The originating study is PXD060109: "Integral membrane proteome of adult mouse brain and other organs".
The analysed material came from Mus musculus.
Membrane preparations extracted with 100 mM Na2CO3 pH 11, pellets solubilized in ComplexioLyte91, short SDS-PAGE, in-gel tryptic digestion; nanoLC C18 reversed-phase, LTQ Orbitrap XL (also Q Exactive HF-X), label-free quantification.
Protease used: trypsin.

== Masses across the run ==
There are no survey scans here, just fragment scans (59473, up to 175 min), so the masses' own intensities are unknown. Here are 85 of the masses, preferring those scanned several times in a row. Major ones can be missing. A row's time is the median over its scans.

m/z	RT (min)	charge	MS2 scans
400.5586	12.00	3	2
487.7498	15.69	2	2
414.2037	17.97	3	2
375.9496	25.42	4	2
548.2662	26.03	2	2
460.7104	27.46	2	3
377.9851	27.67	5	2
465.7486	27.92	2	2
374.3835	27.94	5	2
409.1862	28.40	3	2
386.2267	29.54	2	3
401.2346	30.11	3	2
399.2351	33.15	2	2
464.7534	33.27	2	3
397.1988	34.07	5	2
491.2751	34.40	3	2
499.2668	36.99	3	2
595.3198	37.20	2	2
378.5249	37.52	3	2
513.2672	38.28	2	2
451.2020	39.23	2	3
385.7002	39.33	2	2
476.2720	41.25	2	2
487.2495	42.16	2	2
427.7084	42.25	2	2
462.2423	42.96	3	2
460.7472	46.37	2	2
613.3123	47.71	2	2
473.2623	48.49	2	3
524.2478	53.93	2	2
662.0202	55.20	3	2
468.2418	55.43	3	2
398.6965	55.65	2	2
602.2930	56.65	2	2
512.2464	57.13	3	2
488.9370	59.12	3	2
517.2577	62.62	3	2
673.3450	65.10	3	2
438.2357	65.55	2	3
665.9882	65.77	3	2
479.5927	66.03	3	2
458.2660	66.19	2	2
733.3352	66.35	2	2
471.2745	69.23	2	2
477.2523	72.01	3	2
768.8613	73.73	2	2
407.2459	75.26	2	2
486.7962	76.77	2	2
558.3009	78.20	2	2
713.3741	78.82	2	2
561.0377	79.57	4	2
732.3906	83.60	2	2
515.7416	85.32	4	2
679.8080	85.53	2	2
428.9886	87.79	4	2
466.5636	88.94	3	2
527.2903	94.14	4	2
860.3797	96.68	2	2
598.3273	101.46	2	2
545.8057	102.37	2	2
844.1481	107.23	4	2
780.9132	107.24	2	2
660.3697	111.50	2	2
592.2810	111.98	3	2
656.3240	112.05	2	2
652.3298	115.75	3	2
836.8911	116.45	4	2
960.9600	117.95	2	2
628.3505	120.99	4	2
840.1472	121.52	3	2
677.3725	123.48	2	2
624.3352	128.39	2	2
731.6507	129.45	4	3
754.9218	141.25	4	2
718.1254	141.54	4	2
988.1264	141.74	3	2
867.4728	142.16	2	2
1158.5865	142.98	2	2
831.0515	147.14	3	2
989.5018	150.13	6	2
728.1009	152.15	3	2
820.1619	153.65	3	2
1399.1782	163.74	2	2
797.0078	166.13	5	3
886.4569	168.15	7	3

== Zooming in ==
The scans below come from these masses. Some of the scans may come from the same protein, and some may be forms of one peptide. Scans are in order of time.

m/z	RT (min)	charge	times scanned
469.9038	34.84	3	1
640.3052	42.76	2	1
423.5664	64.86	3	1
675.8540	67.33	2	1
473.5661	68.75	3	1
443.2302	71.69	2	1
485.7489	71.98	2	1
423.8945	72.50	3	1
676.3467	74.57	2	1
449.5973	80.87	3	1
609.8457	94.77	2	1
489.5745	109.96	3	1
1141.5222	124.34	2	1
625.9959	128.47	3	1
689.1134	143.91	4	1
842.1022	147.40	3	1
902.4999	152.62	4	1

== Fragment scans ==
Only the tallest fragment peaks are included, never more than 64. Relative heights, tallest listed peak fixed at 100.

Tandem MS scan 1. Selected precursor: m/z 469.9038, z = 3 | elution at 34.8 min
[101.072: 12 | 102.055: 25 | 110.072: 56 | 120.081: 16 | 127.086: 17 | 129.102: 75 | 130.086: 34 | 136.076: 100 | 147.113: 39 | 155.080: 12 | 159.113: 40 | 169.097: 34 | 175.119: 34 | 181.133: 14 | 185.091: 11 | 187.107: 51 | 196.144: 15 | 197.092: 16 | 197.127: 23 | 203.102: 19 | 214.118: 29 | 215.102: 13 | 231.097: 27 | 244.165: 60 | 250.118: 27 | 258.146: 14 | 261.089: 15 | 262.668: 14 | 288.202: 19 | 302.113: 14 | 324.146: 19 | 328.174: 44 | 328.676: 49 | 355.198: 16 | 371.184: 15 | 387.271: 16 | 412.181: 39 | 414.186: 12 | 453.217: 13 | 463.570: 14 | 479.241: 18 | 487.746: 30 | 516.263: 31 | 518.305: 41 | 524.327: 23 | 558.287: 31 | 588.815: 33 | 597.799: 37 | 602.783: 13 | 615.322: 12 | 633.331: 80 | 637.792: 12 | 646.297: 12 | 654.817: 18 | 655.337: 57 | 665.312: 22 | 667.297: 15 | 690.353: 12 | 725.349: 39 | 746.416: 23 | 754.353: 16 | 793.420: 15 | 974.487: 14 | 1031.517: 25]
Proposed peptide: VNYGNNIDSQRK
Conf.: near certain, 99%
Source protein: Beta-galactosidase-1-like protein 2 (Glb1l2, Q3UPY5)
Peak assignments:
- 147.113: y1 +K
- 518.305: y4 +SQR
- 633.331: y5 +D
- 746.416: y6 +I
- 974.487: y8 +NN
- 1031.517: y9 +G
- 516.263: y9++
- 597.799: y10++ +Y
- 654.817: y11++ +N
- 214.118: b2 +VN
- 129.102: y1-H2O
- 130.086: y1-NH3
- 615.322: y5-H2O
- 479.241: y8-NH3++
- 646.297: y11-NH3++
- 197.092: b2-NH3
- 101.072: imm(Q)
- 136.076: imm(Y)

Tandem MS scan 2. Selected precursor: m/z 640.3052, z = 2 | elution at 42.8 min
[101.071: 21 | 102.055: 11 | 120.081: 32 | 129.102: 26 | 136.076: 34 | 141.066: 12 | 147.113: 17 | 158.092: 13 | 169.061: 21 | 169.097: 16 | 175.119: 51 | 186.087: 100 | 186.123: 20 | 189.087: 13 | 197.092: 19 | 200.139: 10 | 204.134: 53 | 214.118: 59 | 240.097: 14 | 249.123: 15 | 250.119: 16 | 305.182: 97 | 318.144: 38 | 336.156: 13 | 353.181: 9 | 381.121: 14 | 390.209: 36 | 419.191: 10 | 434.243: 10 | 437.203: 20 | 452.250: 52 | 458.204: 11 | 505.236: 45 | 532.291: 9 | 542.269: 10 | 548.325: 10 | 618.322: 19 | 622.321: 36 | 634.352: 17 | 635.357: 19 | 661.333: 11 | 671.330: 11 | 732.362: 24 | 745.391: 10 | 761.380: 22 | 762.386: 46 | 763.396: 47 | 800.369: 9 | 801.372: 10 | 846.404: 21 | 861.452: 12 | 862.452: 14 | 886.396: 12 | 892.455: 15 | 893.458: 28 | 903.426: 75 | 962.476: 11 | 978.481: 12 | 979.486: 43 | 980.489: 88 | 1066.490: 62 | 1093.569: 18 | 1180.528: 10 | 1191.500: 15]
Compared with scan 1, this peptide measures about 128.09 Da lighter. Shared peaks include that scan's b2. Moved by the same mass: that scan's y4 to 390.209 (y3 here), y5 to 505.236 (y4 here), y6 to 618.322 (y5 here), y8 to 846.404 (y7 here), y9 to 903.426 (y8 here).
Proposed peptide: VNYGNNIDSQR
Conf.: near certain, 99%
Source protein: Beta-galactosidase-1-like protein 2 (Glb1l2, Q3UPY5)
Peak assignments:
- 175.119: y1 +R
- 390.209: y3 +SQ
- 505.236: y4 +D
- 618.322: y5 +I
- 732.362: y6 +N
- 846.404: y7 +N
- 903.426: y8 +G
- 1066.490: y9 +Y
- 1180.528: y10 +N
- 214.118: b2 +VN
- 158.092: y1-NH3
- 886.396: y8-NH3
- 197.092: b2-NH3
- 186.123: a2
- 101.071: imm(Q)
- 136.076: imm(Y)

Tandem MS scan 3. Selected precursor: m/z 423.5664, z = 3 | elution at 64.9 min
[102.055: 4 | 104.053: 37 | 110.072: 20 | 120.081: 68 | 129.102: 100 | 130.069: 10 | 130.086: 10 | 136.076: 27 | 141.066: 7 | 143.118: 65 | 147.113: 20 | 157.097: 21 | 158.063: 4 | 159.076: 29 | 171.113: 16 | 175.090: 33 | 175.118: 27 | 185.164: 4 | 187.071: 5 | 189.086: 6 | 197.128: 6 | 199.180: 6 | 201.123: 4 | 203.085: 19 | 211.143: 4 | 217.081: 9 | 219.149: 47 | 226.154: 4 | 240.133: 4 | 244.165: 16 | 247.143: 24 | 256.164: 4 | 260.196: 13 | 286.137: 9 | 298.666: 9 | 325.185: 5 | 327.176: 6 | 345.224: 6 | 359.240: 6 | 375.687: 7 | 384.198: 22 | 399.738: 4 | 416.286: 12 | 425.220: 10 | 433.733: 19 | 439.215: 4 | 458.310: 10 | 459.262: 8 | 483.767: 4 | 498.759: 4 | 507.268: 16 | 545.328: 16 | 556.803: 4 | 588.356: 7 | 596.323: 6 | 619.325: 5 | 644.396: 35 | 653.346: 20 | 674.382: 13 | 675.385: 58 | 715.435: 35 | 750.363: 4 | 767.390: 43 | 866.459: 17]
Proposed peptide: GVVFVNGHNLGR
Conf.: near certain, 99%
Source protein: Beta-galactosidase-1-like protein 2 (Glb1l2, Q3UPY5)
Peak assignments:
- 175.118: y1 +R
- 345.224: y3 +LG
- 459.262: y4 +N
- 596.323: y5 +H
- 298.666: y5++
- 653.346: y6 +G
- 327.176: y6++
- 767.390: y7 +N
- 384.198: y7++
- 866.459: y8 +V
- 433.733: y8++
- 507.268: y9++ +F
- 556.803: y10++ +V
- 157.097: b2 +GV
- 256.164: b3 +V
- 750.363: y7-NH3
- 375.687: y7-NH3++
- 425.220: y8-NH3++
- 498.759: y9-NH3++
- 129.102: a2
- 143.118: internal LG-CO
- 171.113: internal LG
- 219.149: internal VF-CO
- 247.143: internal VF
- 110.072: imm(H)
- 120.081: imm(F)

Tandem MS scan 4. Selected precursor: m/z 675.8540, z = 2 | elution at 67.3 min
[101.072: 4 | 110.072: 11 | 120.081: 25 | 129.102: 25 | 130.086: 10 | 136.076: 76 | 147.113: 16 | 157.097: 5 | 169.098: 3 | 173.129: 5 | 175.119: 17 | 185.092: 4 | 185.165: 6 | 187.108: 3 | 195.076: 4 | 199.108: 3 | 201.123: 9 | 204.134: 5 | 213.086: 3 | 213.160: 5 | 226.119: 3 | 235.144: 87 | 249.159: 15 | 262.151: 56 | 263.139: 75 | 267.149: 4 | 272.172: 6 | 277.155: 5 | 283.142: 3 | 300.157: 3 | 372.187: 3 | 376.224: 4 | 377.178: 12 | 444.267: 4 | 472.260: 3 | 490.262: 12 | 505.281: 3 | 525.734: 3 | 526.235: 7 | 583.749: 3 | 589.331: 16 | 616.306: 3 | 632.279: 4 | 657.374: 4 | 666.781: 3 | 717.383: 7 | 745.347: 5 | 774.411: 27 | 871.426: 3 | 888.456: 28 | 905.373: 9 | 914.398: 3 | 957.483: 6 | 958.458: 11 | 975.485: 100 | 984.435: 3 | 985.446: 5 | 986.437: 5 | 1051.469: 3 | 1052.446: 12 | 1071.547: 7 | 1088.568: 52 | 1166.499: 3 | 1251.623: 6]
Proposed peptide: VYISNGQVLDSR
Conf.: near certain, 99%
Source protein: Selenoprotein K (Selenok, Q9JLJ1)
Peak assignments:
- 175.119: y1 +R
- 262.151: y2 +S
- 377.178: y3 +D
- 490.262: y4 +L
- 589.331: y5 +V
- 717.383: y6 +Q
- 774.411: y7 +G
- 888.456: y8 +N
- 975.485: y9 +S
- 1088.568: y10 +I
- 1251.623: y11 +Y
- 263.139: b2 +VY
- 376.224: b3 +I
- 871.426: y8-NH3
- 957.483: y9-H2O
- 958.458: y9-NH3
- 616.306: b6-H2O
- 745.347: b7-NH3
- 1071.547: b10-H2O
- 235.144: a2
- 173.129: internal IS-CO
- 185.165: internal VL-CO
- 201.123: internal IS
- 213.160: internal VL
- 249.159: internal YI-CO
- 277.155: internal YI
- 372.187: internal ISNG
- 101.072: imm(Q)
- 136.076: imm(Y)

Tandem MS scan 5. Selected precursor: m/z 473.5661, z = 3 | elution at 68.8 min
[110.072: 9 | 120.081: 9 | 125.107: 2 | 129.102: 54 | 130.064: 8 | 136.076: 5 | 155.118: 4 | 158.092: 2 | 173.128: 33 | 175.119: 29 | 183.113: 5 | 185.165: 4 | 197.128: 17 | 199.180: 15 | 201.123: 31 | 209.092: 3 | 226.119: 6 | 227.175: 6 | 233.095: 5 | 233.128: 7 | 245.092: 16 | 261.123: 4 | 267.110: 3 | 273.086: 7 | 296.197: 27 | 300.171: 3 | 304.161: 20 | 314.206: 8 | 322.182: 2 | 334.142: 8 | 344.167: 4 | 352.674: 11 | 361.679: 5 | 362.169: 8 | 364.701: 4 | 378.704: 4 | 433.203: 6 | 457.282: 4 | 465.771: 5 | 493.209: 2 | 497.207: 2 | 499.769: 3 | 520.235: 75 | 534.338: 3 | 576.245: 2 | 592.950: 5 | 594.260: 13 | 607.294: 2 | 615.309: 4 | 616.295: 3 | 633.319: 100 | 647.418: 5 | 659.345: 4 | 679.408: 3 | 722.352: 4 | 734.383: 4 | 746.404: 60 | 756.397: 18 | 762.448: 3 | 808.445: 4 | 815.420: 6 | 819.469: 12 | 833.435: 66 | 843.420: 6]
Proposed peptide: none found
Some peaks fit a peptide that may have been co-isolated: LSILSEER (2+), giving y1 175.119, b2 201.123, y2 304.161, b3 314.206, y3 433.203, y4 520.235, y5 633.319, y6 746.404, y7 833.435

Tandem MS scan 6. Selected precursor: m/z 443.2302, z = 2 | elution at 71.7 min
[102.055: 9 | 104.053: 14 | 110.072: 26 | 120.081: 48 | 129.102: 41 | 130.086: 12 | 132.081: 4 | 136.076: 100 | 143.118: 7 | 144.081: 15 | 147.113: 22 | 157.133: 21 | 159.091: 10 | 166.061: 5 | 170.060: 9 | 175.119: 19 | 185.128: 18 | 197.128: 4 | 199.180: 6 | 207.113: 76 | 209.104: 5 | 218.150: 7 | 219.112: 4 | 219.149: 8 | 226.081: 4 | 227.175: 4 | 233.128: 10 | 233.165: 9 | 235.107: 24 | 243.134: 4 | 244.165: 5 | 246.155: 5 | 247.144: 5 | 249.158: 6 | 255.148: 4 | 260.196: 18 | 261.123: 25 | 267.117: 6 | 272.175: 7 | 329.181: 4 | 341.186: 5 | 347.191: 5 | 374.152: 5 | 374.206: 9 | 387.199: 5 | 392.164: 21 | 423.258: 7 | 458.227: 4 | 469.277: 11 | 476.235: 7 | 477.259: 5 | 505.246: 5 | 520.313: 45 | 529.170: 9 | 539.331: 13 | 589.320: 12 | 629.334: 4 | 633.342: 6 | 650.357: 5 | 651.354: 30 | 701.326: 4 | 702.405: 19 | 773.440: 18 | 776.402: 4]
Proposed peptide: AYMPYIK
Conf.: near certain, 99%
Source protein: Beta-galactosidase-1-like protein 2 (Glb1l2, Q3UPY5)
Peak assignments:
- 147.113: y1 +K
- 260.196: y2 +I
- 423.258: y3 +Y
- 520.313: y4 +P
- 651.354: y5 +M
- 235.107: b2 +AY
- 129.102: y1-H2O
- 130.086: y1-NH3
- 207.113: a2
- 374.206: internal PYI
- 392.164: internal YMP
- 505.246: internal MPYI
- 104.053: imm(M)
- 136.076: imm(Y)

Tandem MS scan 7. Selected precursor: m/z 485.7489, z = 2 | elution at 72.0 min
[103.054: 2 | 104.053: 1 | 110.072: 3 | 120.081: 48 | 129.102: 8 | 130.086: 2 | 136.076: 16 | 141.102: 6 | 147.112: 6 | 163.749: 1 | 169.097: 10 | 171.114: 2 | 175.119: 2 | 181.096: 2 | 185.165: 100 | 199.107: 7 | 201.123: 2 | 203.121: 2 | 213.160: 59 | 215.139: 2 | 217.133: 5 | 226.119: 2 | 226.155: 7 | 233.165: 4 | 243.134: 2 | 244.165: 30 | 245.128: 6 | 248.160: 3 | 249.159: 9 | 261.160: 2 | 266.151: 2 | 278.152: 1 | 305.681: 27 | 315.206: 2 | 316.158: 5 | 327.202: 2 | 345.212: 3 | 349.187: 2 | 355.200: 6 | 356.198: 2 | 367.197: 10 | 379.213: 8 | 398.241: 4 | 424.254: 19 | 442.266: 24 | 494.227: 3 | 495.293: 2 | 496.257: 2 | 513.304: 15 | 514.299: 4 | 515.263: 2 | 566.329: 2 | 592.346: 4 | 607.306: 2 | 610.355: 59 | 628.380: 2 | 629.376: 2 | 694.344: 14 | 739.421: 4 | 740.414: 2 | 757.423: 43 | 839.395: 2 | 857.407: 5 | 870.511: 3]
Proposed peptide: IYSLDMTK
Conf.: very likely, 90%
Source protein: Beta-galactosidase-1-like protein 2 (Glb1l2, Q3UPY5)
Peak assignments:
- 147.112: y1 +K
- 248.160: y2 +T
- 494.227: y4 +DM
- 607.306: y5 +L
- 694.344: y6 +S
- 857.407: y7 +Y
- 129.102: y1-H2O
- 130.086: y1-NH3
- 839.395: y7-H2O
- 249.159: a2
- 104.053: imm(M)
- 136.076: imm(Y)
Probably mixed in: VIFPAPTPK (2+), giving b2 213.160, y2 244.165, y3 345.212, y4 442.266, y5 513.304, y6 610.355, y7 757.423, y8 870.511

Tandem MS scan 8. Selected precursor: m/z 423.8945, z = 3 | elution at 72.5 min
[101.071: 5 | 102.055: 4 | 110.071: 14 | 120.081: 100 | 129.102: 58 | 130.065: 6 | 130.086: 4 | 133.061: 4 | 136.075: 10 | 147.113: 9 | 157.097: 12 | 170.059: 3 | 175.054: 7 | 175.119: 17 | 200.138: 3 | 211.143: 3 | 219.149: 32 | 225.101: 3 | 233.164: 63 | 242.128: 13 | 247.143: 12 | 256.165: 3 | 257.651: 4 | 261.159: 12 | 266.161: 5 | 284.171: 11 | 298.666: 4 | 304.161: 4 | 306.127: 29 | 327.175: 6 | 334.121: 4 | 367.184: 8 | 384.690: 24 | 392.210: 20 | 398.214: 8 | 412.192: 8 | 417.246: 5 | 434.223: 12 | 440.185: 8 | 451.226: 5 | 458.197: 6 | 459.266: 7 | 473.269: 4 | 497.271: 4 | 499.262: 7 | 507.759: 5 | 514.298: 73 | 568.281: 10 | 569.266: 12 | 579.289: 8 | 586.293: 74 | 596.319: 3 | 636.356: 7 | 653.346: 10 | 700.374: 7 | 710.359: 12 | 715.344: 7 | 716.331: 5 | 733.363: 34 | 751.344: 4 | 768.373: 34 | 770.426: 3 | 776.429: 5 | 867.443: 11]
Relative to scan 3, the neutral mass is about 0.98 Da heavier. The peaks in common include scan 3's b2, b3, y1, y4, y5, y5++, y6 and y6++. Moved by the same mass, divided by the ion's charge: that scan's y7 to 768.373, y7++ to 384.690, y8 to 867.443, y8++ to 434.223, y9++ to 507.759.
Proposed peptide: GVVFVN(deam)GHNLGR
Conf.: near certain, 99%
Source protein: Beta-galactosidase-1-like protein 2 (Glb1l2, Q3UPY5)
Peak assignments:
- 175.119: y1 +R
- 459.266: y4 +NLG
- 596.319: y5 +H
- 298.666: y5++
- 653.346: y6 +G
- 327.175: y6++
- 768.373: y7 +N(deam)
- 384.690: y7++
- 867.443: y8 +V
- 434.223: y8++
- 507.759: y9++ +F
- 157.097: b2 +GV
- 256.165: b3 +V
- 751.344: y7-NH3
- 129.102: a2
- 110.071: imm(H)
- 120.081: imm(F)

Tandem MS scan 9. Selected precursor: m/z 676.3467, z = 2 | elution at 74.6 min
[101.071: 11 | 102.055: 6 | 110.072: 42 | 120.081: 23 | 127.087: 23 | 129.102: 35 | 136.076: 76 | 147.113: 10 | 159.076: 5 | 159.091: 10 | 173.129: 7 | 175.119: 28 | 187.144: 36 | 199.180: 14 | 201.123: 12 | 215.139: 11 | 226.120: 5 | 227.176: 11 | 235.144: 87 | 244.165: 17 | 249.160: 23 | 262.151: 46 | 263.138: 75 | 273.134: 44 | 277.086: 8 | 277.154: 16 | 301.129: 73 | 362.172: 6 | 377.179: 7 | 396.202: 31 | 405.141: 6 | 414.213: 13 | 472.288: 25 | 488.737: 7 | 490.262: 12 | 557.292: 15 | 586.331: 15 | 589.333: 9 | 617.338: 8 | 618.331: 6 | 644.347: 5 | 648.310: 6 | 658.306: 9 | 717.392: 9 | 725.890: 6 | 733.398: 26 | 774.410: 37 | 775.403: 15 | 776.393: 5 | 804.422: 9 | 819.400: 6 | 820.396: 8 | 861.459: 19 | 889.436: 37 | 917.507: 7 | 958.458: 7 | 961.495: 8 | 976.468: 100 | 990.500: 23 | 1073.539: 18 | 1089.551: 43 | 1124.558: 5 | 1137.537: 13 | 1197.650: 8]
Compared with scan 4, this peptide measures about 0.99 Da heavier. The peaks in common include scan 4's b2, y1, y2, y3, y4, y5, y6 and y7. Shifted by that mass: scan 4's y8 to 889.436, y9 to 976.468, y10 to 1089.551.
Proposed peptide: VYISN(deam)GQVLDSR
Conf.: near certain, 99%
Source protein: Selenoprotein K (Selenok, Q9JLJ1)
Peak assignments:
- 175.119: y1 +R
- 262.151: y2 +S
- 377.179: y3 +D
- 490.262: y4 +L
- 589.333: y5 +V
- 717.392: y6 +Q
- 774.410: y7 +G
- 889.436: y8 +N(deam)
- 976.468: y9 +S
- 488.737: y9++
- 1089.551: y10 +I
- 263.138: b2 +VY
- 958.458: y9-H2O
- 235.144: a2
- 173.129: internal IS-CO
- 201.123: internal IS
- 249.160: internal YI-CO
- 277.154: internal YI
- 101.071: imm(Q)
- 136.076: imm(Y)

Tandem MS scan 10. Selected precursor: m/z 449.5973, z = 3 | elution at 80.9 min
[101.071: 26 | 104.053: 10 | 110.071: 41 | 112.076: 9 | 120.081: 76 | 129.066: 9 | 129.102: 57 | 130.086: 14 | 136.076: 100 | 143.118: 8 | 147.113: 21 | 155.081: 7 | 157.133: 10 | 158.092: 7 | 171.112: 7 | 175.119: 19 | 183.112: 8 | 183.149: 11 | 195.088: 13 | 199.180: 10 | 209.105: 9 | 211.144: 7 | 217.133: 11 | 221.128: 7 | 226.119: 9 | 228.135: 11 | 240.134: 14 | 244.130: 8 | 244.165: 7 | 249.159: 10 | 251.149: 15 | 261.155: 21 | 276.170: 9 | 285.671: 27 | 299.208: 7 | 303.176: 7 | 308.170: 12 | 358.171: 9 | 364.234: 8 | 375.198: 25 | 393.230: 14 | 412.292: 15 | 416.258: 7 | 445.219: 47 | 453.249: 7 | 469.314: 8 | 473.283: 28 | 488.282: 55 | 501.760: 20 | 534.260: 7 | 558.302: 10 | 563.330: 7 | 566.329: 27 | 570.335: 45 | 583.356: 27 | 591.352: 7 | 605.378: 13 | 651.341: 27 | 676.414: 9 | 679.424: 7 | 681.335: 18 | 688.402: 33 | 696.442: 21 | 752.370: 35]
Proposed peptide: KGLIGNLYLNNK
Conf.: near certain, 99%
Source protein: Beta-galactosidase-1-like protein 2 (Glb1l2, Q3UPY5)
Peak assignments:
- 147.113: y1 +K
- 261.155: y2 +N
- 375.198: y3 +N
- 488.282: y4 +L
- 651.341: y5 +Y
- 299.208: b3 +KGL
- 412.292: b4 +I
- 469.314: b5 +G
- 583.356: b6 +N
- 696.442: b7 +L
- 129.102: y1-H2O
- 130.086: y1-NH3
- 244.130: y2-NH3
- 358.171: y3-NH3
- 566.329: b6-NH3
- 136.076: imm(Y)

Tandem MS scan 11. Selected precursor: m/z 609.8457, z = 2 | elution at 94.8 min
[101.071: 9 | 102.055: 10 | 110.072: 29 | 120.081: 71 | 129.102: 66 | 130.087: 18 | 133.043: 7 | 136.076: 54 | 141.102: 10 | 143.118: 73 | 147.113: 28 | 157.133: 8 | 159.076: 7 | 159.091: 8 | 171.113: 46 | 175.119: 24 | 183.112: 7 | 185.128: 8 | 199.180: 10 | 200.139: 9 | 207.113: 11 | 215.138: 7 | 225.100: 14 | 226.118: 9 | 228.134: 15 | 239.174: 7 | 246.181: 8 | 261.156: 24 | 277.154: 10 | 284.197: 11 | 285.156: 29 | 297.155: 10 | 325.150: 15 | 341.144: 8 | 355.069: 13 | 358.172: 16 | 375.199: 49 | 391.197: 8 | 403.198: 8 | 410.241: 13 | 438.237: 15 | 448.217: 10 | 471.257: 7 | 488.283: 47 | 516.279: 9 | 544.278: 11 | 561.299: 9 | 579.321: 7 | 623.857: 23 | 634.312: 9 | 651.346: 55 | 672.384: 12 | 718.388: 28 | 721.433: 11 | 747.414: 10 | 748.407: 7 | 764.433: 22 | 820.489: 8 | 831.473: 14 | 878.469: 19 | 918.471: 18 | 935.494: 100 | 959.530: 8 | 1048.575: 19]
Against scan 10, this peptide measures about 128.09 Da lighter. Shared peaks include scan 10's y1, y2, y3, y4 and y5. Shifted by that mass: that scan's b3 to 171.113 (b2 here), b4 to 284.197 (b3 here).
Proposed peptide: GLIGNLYLNNK
Conf.: near certain, 99%
Source protein: Beta-galactosidase-1-like protein 2 (Glb1l2, Q3UPY5)
Peak assignments:
- 147.113: y1 +K
- 261.156: y2 +N
- 375.199: y3 +N
- 488.283: y4 +L
- 651.346: y5 +Y
- 764.433: y6 +L
- 878.469: y7 +N
- 935.494: y8 +G
- 1048.575: y9 +I
- 171.113: b2 +GL
- 284.197: b3 +I
- 129.102: y1-H2O
- 130.087: y1-NH3
- 358.172: y3-NH3
- 471.257: y4-NH3
- 918.471: y8-NH3
- 516.279: y9-NH3++
- 438.237: b5-NH3
- 143.118: a2
- 200.139: internal NL-CO
- 228.134: internal NL
- 277.154: internal LY
- 285.156: internal IGN
- 391.197: internal NLY
- 448.217: internal GNLY
- 136.076: imm(Y)

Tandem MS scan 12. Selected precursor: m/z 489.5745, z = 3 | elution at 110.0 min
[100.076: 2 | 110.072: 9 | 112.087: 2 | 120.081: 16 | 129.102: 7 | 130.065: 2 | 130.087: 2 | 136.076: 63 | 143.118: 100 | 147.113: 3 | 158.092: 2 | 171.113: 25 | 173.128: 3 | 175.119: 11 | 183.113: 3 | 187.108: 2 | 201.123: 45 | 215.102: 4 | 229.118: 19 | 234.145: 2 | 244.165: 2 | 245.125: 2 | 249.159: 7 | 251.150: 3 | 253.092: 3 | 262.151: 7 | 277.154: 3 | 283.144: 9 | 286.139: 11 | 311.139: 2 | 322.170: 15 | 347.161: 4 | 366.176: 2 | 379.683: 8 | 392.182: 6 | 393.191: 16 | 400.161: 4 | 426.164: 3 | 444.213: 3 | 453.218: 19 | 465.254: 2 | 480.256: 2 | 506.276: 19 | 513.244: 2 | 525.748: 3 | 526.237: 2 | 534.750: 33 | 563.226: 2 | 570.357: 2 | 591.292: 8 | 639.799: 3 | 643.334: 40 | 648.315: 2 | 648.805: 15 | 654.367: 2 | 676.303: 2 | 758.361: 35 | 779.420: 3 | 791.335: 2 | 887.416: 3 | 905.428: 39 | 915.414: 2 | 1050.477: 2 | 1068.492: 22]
Proposed peptide: AVDLYFDHLMSR
Conf.: near certain, 99%
Source protein: a variant or close relative of Beta-galactosidase-1-like protein 2 (Glb1l2, Q3UPY5)
Peak assignments:
- 175.119: y1 +R
- 262.151: y2 +S
- 393.191: y3 +M
- 506.276: y4 +L
- 643.334: y5 +H
- 322.170: y5++
- 758.361: y6 +D
- 379.683: y6++
- 905.428: y7 +F
- 453.218: y7++
- 1068.492: y8 +Y
- 534.750: y8++
- 591.292: y9++ +L
- 648.805: y10++ +D
- 171.113: b2 +AV
- 286.139: b3 +D
- 158.092: y1-NH3
- 245.125: y2-NH3
- 887.416: y7-H2O
- 444.213: y7-H2O++
- 1050.477: y8-H2O
- 525.748: y8-H2O++
- 526.237: y8-NH3++
- 639.799: y10-H2O++
- 143.118: a2
- 187.108: internal VD-CO
- 201.123: internal DL-CO
- 215.102: internal VD
- 229.118: internal DL
- 249.159: internal LY-CO
- 251.150: internal HL
- 253.092: internal DH
- 277.154: internal LY
- 283.144: internal YF-CO
- 311.139: internal YF
- 366.176: internal DHL
- 392.182: internal DLY
- 400.161: internal FDH
- 426.164: internal YFD
- 513.244: internal FDHL
- 563.226: internal YFDH
- 110.072: imm(H)
- 112.087: imm(R-NH3)
- 120.081: imm(F)
- 136.076: imm(Y)

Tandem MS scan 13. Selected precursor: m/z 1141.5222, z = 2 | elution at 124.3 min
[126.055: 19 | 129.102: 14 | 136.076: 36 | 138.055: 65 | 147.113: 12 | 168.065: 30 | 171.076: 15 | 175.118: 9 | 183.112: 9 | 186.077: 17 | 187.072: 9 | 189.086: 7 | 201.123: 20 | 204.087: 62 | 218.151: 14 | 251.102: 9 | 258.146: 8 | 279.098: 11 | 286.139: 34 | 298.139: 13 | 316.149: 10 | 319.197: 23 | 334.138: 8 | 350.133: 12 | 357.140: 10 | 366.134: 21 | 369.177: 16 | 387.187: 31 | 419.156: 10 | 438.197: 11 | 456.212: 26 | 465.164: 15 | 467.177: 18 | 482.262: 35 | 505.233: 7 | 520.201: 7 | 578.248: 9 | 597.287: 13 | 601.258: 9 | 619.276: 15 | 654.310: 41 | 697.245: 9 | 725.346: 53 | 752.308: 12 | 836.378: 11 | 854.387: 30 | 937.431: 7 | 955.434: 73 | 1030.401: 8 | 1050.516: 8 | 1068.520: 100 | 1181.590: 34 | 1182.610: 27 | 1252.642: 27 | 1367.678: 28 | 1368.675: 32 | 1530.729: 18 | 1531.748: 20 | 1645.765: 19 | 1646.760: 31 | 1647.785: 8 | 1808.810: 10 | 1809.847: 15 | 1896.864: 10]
Proposed peptide: ADVTSYDYDAILTEAGDYTAK
Conf.: near certain, 99%
Source protein: Beta-galactosidase-1-like protein 2 (Glb1l2, Q3UPY5)
Peak assignments:
- 147.113: y1 +K
- 218.151: y2 +A
- 319.197: y3 +T
- 482.262: y4 +Y
- 597.287: y5 +D
- 654.310: y6 +G
- 725.346: y7 +A
- 854.387: y8 +E
- 955.434: y9 +T
- 1068.520: y10 +L
- 1181.590: y11 +I
- 1252.642: y12 +A
- 1367.678: y13 +D
- 1530.729: y14 +Y
- 1645.765: y15 +D
- 1808.810: y16 +Y
- 187.072: b2 +AD
- 286.139: b3 +V
- 387.187: b4 +T
- 752.308: b7 +SYD
- 1030.401: b9 +YD
- 129.102: y1-H2O
- 201.123: y2-NH3
- 836.378: y8-H2O
- 937.431: y9-H2O
- 1050.516: y10-H2O
- 369.177: b4-H2O
- 456.212: b5-H2O
- 619.276: b6-H2O
- 258.146: a3
- 171.076: internal TS-H2O
- 189.086: internal TS
- 251.102: internal SY
- 279.098: internal YD
- 298.139: internal DVT-H2O
- 316.149: internal DVT
- 350.133: internal YDA
- 465.164: internal DYDA
- 467.177: internal TSYD
- 136.076: imm(Y)
- 1368.675: y13 M+1
- 1646.760: y15 M+1

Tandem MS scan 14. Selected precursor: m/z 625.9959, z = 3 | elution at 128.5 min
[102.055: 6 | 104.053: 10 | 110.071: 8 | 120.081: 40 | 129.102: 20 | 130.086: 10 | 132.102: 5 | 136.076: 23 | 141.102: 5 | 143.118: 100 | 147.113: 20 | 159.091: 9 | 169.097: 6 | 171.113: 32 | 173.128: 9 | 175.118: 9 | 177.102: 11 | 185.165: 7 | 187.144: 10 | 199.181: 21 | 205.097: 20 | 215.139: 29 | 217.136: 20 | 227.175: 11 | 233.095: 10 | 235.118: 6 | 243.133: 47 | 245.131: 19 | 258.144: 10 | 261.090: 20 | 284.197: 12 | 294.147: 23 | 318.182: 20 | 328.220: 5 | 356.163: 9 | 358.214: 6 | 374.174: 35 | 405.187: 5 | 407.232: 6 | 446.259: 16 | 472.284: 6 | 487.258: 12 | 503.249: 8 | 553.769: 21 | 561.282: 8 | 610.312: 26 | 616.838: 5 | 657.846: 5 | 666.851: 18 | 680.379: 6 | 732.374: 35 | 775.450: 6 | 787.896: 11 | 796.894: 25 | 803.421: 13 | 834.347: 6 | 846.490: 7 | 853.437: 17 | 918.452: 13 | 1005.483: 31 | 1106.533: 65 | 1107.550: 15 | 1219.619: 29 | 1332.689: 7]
Proposed peptide: GIIEMLLTSDNKDGLEK
Conf.: near certain, 99%
Source protein: Beta-galactosidase-1-like protein 2 (Glb1l2, Q3UPY5)
Peak assignments:
- 147.113: y1 +K
- 446.259: y4 +GLE
- 561.282: y5 +D
- 803.421: y7 +NK
- 918.452: y8 +D
- 1005.483: y9 +S
- 503.249: y9++
- 1106.533: y10 +T
- 553.769: y10++
- 1219.619: y11 +L
- 610.312: y11++
- 1332.689: y12 +L
- 666.851: y12++
- 732.374: y13++ +M
- 796.894: y14++ +E
- 853.437: y15++ +I
- 171.113: b2 +GI
- 284.197: b3 +I
- 129.102: y1-H2O
- 130.086: y1-NH3
- 258.144: y2-H2O
- 657.846: y12-H2O++
- 787.896: y14-H2O++
- 143.118: a2
- 187.144: internal LT-CO
- 199.181: internal II-CO
- 215.139: internal LT
- 217.136: internal ML-CO
- 227.175: internal II
- 233.095: internal EM-CO
- 243.133: internal IE
- 245.131: internal ML
- 261.090: internal EM
- 328.220: internal LLT
- 356.163: internal IEM-H2O
- 358.214: internal MLL
- 374.174: internal IEM
- 487.258: internal IIEM
- 102.055: imm(E)
- 104.053: imm(M)

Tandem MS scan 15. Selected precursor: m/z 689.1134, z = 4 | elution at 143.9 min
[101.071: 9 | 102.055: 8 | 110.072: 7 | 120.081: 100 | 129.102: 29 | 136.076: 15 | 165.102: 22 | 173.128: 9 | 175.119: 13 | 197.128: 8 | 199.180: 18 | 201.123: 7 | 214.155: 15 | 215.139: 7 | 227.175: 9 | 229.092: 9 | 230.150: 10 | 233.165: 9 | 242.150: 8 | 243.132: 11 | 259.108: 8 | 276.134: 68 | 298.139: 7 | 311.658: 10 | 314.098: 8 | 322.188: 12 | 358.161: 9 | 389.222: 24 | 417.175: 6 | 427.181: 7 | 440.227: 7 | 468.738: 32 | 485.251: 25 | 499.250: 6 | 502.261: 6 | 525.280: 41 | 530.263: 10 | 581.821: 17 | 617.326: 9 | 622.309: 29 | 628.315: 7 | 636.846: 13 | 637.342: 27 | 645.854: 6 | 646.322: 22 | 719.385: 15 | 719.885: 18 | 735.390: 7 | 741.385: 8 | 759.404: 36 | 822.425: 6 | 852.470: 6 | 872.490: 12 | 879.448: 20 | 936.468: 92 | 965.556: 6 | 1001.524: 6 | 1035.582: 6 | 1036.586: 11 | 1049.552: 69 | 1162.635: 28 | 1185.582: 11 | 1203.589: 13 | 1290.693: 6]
Proposed peptide: TKGPDFILEDSIFQILGGSIHYFR
Conf.: near certain, 99%
Source protein: Beta-galactosidase-1-like protein 2 (Glb1l2, Q3UPY5)
Peak assignments:
- 175.119: y1 +R
- 322.188: y2 +F
- 485.251: y3 +Y
- 622.309: y4 +H
- 311.658: y4++
- 735.390: y5 +I
- 822.425: y6 +S
- 879.448: y7 +G
- 440.227: y7++
- 936.468: y8 +G
- 468.738: y8++
- 1049.552: y9 +L
- 525.280: y9++
- 1162.635: y10 +I
- 581.821: y10++
- 1290.693: y11 +Q
- 645.854: y11++
- 719.385: y12++ +F
- 230.150: b2 +TK
- 499.250: b5 +GPD
- 646.322: b6 +F
- 759.404: b7 +I
- 872.490: b8 +L
- 1001.524: b9 +E
- 1203.589: b11 +DS
- 636.846: y11-H2O++
- 637.342: y11-NH3++
- 628.315: b6-H2O
- 1185.582: b11-H2O
- 173.128: internal SI-CO
- 199.180: internal IL-CO
- 201.123: internal SI
- 214.155: internal QI-CO
- 215.139: internal LE-CO
- 227.175: internal IL
- 242.150: internal QI
- 243.132: internal LE
- 276.134: internal FQ
- 358.161: internal LED
- 417.175: internal GPDF
- 101.071: imm(Q)
- 102.055: imm(E)
- 110.072: imm(H)
- 120.081: imm(F)
- 136.076: imm(Y)
- 719.885: y12++ M+1

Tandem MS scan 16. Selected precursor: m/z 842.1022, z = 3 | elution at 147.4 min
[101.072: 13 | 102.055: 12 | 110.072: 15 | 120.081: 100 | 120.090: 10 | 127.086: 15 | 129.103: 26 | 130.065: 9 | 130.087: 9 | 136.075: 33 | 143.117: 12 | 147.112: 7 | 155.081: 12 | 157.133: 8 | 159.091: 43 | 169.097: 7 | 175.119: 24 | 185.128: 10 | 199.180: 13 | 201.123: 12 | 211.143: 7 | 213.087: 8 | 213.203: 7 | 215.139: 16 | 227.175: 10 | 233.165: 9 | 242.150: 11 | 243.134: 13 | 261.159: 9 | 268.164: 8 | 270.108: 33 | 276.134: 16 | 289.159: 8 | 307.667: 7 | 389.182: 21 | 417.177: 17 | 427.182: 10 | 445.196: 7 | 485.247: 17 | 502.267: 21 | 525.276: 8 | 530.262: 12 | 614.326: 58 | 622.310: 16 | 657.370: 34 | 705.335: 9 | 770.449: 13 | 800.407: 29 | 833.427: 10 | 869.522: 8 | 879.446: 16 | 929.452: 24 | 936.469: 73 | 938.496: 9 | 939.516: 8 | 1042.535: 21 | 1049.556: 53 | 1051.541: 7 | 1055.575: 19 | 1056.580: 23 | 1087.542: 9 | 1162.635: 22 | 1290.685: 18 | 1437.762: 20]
Compared with scan 15, the neutral mass is about 229.14 Da lighter. The peaks in common include scan 15's y3, y4, y7, y8, y9, y9++, y10 and y11. Moved by the same mass: scan 15's b5 to 270.108 (b3 here), b6 to 417.177 (b4 here), b7 to 530.262 (b5 here).
Proposed peptide: GPDFILEDSIFQILGGSIHYFR
Conf.: near certain, 99%
Source protein: Beta-galactosidase-1-like protein 2 (Glb1l2, Q3UPY5)
Peak assignments:
- 175.119: y1 +R
- 485.247: y3 +YF
- 622.310: y4 +H
- 879.446: y7 +GSI
- 936.469: y8 +G
- 1049.556: y9 +L
- 525.276: y9++
- 1162.635: y10 +I
- 1290.685: y11 +Q
- 1437.762: y12 +F
- 155.081: b2 +GP
- 270.108: b3 +D
- 417.177: b4 +F
- 530.262: b5 +I
- 127.086: a2
- 389.182: a4
- 502.267: a5
- 199.180: internal IL-CO
- 201.123: internal SI
- 213.087: internal PD
- 215.139: internal LE-CO
- 227.175: internal IL
- 233.165: internal FI-CO
- 242.150: internal QI
- 243.134: internal LE
- 261.159: internal FI
- 276.134: internal FQ
- 101.072: imm(Q)
- 102.055: imm(E)
- 110.072: imm(H)
- 120.081: imm(F)
- 136.075: imm(Y)

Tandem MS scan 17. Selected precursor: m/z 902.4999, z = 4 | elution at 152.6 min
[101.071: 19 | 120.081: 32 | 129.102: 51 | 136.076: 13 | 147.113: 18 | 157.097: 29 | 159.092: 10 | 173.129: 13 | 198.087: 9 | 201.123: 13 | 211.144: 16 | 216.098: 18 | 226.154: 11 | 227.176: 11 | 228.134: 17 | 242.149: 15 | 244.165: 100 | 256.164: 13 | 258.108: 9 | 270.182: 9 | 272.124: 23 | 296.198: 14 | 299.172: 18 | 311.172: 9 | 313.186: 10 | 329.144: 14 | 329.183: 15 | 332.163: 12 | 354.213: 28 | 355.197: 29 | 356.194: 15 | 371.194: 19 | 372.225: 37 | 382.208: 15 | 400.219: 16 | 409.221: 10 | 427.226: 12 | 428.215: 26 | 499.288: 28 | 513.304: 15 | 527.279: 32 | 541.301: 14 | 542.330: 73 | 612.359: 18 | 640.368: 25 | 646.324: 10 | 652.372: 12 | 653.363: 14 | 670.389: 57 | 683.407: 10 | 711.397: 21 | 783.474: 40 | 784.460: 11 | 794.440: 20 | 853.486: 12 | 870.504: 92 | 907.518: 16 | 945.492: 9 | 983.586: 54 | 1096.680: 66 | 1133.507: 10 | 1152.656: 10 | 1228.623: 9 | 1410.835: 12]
Proposed peptide: GVVDGVLATINLQSQQELM(ox)ALNTVLLSIQGIQPK
Conf.: near certain, 99%
Source protein: Beta-galactosidase-1-like protein 2 (Glb1l2, Q3UPY5)
Peak assignments:
- 147.113: y1 +K
- 244.165: y2 +P
- 372.225: y3 +Q
- 542.330: y5 +GI
- 670.389: y6 +Q
- 783.474: y7 +I
- 870.504: y8 +S
- 983.586: y9 +L
- 1096.680: y10 +L
- 1410.835: y13 +NTV
- 157.097: b2 +GV
- 256.164: b3 +V
- 371.194: b4 +D
- 428.215: b5 +G
- 527.279: b6 +V
- 640.368: b7 +L
- 711.397: b8 +A
- 1152.656: b12
- 226.154: y2-H2O
- 354.213: y3-H2O
- 355.197: y3-NH3
- 653.363: y6-NH3
- 853.486: y8-NH3
- 794.440: b9-H2O
- 907.518: b10-H2O
- 129.102: a2
- 400.219: a5
- 499.288: a6
- 683.407: a8
- 173.129: internal TV-CO
- 198.087: internal QS-H2O
- 201.123: internal TV
- 216.098: internal QS
- 227.176: internal LL
- 228.134: internal IN
- 242.149: internal LQ
- 258.108: internal QE
- 270.182: internal GVL
- 272.124: internal VDG
- 299.172: internal ALN
- 311.172: internal TIN-H2O
- 329.183: internal TIN
- 332.163: internal LM(ox)A
- 356.194: internal NLQ
- 101.071: imm(Q)

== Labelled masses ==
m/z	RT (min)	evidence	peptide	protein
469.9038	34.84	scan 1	VNYGNNIDSQRK	Glb1l2
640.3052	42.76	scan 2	VNYGNNIDSQR	Glb1l2
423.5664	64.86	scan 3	GVVFVNGHNLGR	Glb1l2
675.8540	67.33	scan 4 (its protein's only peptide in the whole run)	VYISNGQVLDSR	Selenok (rests on one peptide)
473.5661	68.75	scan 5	unlabelled	-
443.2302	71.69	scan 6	AYMPYIK	Glb1l2
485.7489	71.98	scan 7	IYSLDMTK	Glb1l2
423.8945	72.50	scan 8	GVVFVN(deam)GHNLGR	Glb1l2
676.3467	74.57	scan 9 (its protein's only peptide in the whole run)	VYISN(deam)GQVLDSR	Selenok (rests on one peptide)
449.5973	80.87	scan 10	KGLIGNLYLNNK	Glb1l2
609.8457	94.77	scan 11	GLIGNLYLNNK	Glb1l2
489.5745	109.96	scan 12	AVDLYFDHLMSR	a variant or close relative of Glb1l2
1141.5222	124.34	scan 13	ADVTSYDYDAILTEAGDYTAK	Glb1l2
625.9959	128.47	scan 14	GIIEMLLTSDNKDGLEK	Glb1l2
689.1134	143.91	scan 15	TKGPDFILEDSIFQILGGSIHYFR	Glb1l2
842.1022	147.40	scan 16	GPDFILEDSIFQILGGSIHYFR	Glb1l2
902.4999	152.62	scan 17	GVVDGVLATINLQSQQELM(ox)ALNTVLLSIQGIQPK	Glb1l2

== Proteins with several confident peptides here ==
- Scans 1, 2, 3, 6, 7, 8, 10, 11, 12, 13, 14, 15, 16 and 17: 13 peptides of Beta-galactosidase-1-like protein 2 (Glb1l2, Q3UPY5) or of its close relatives.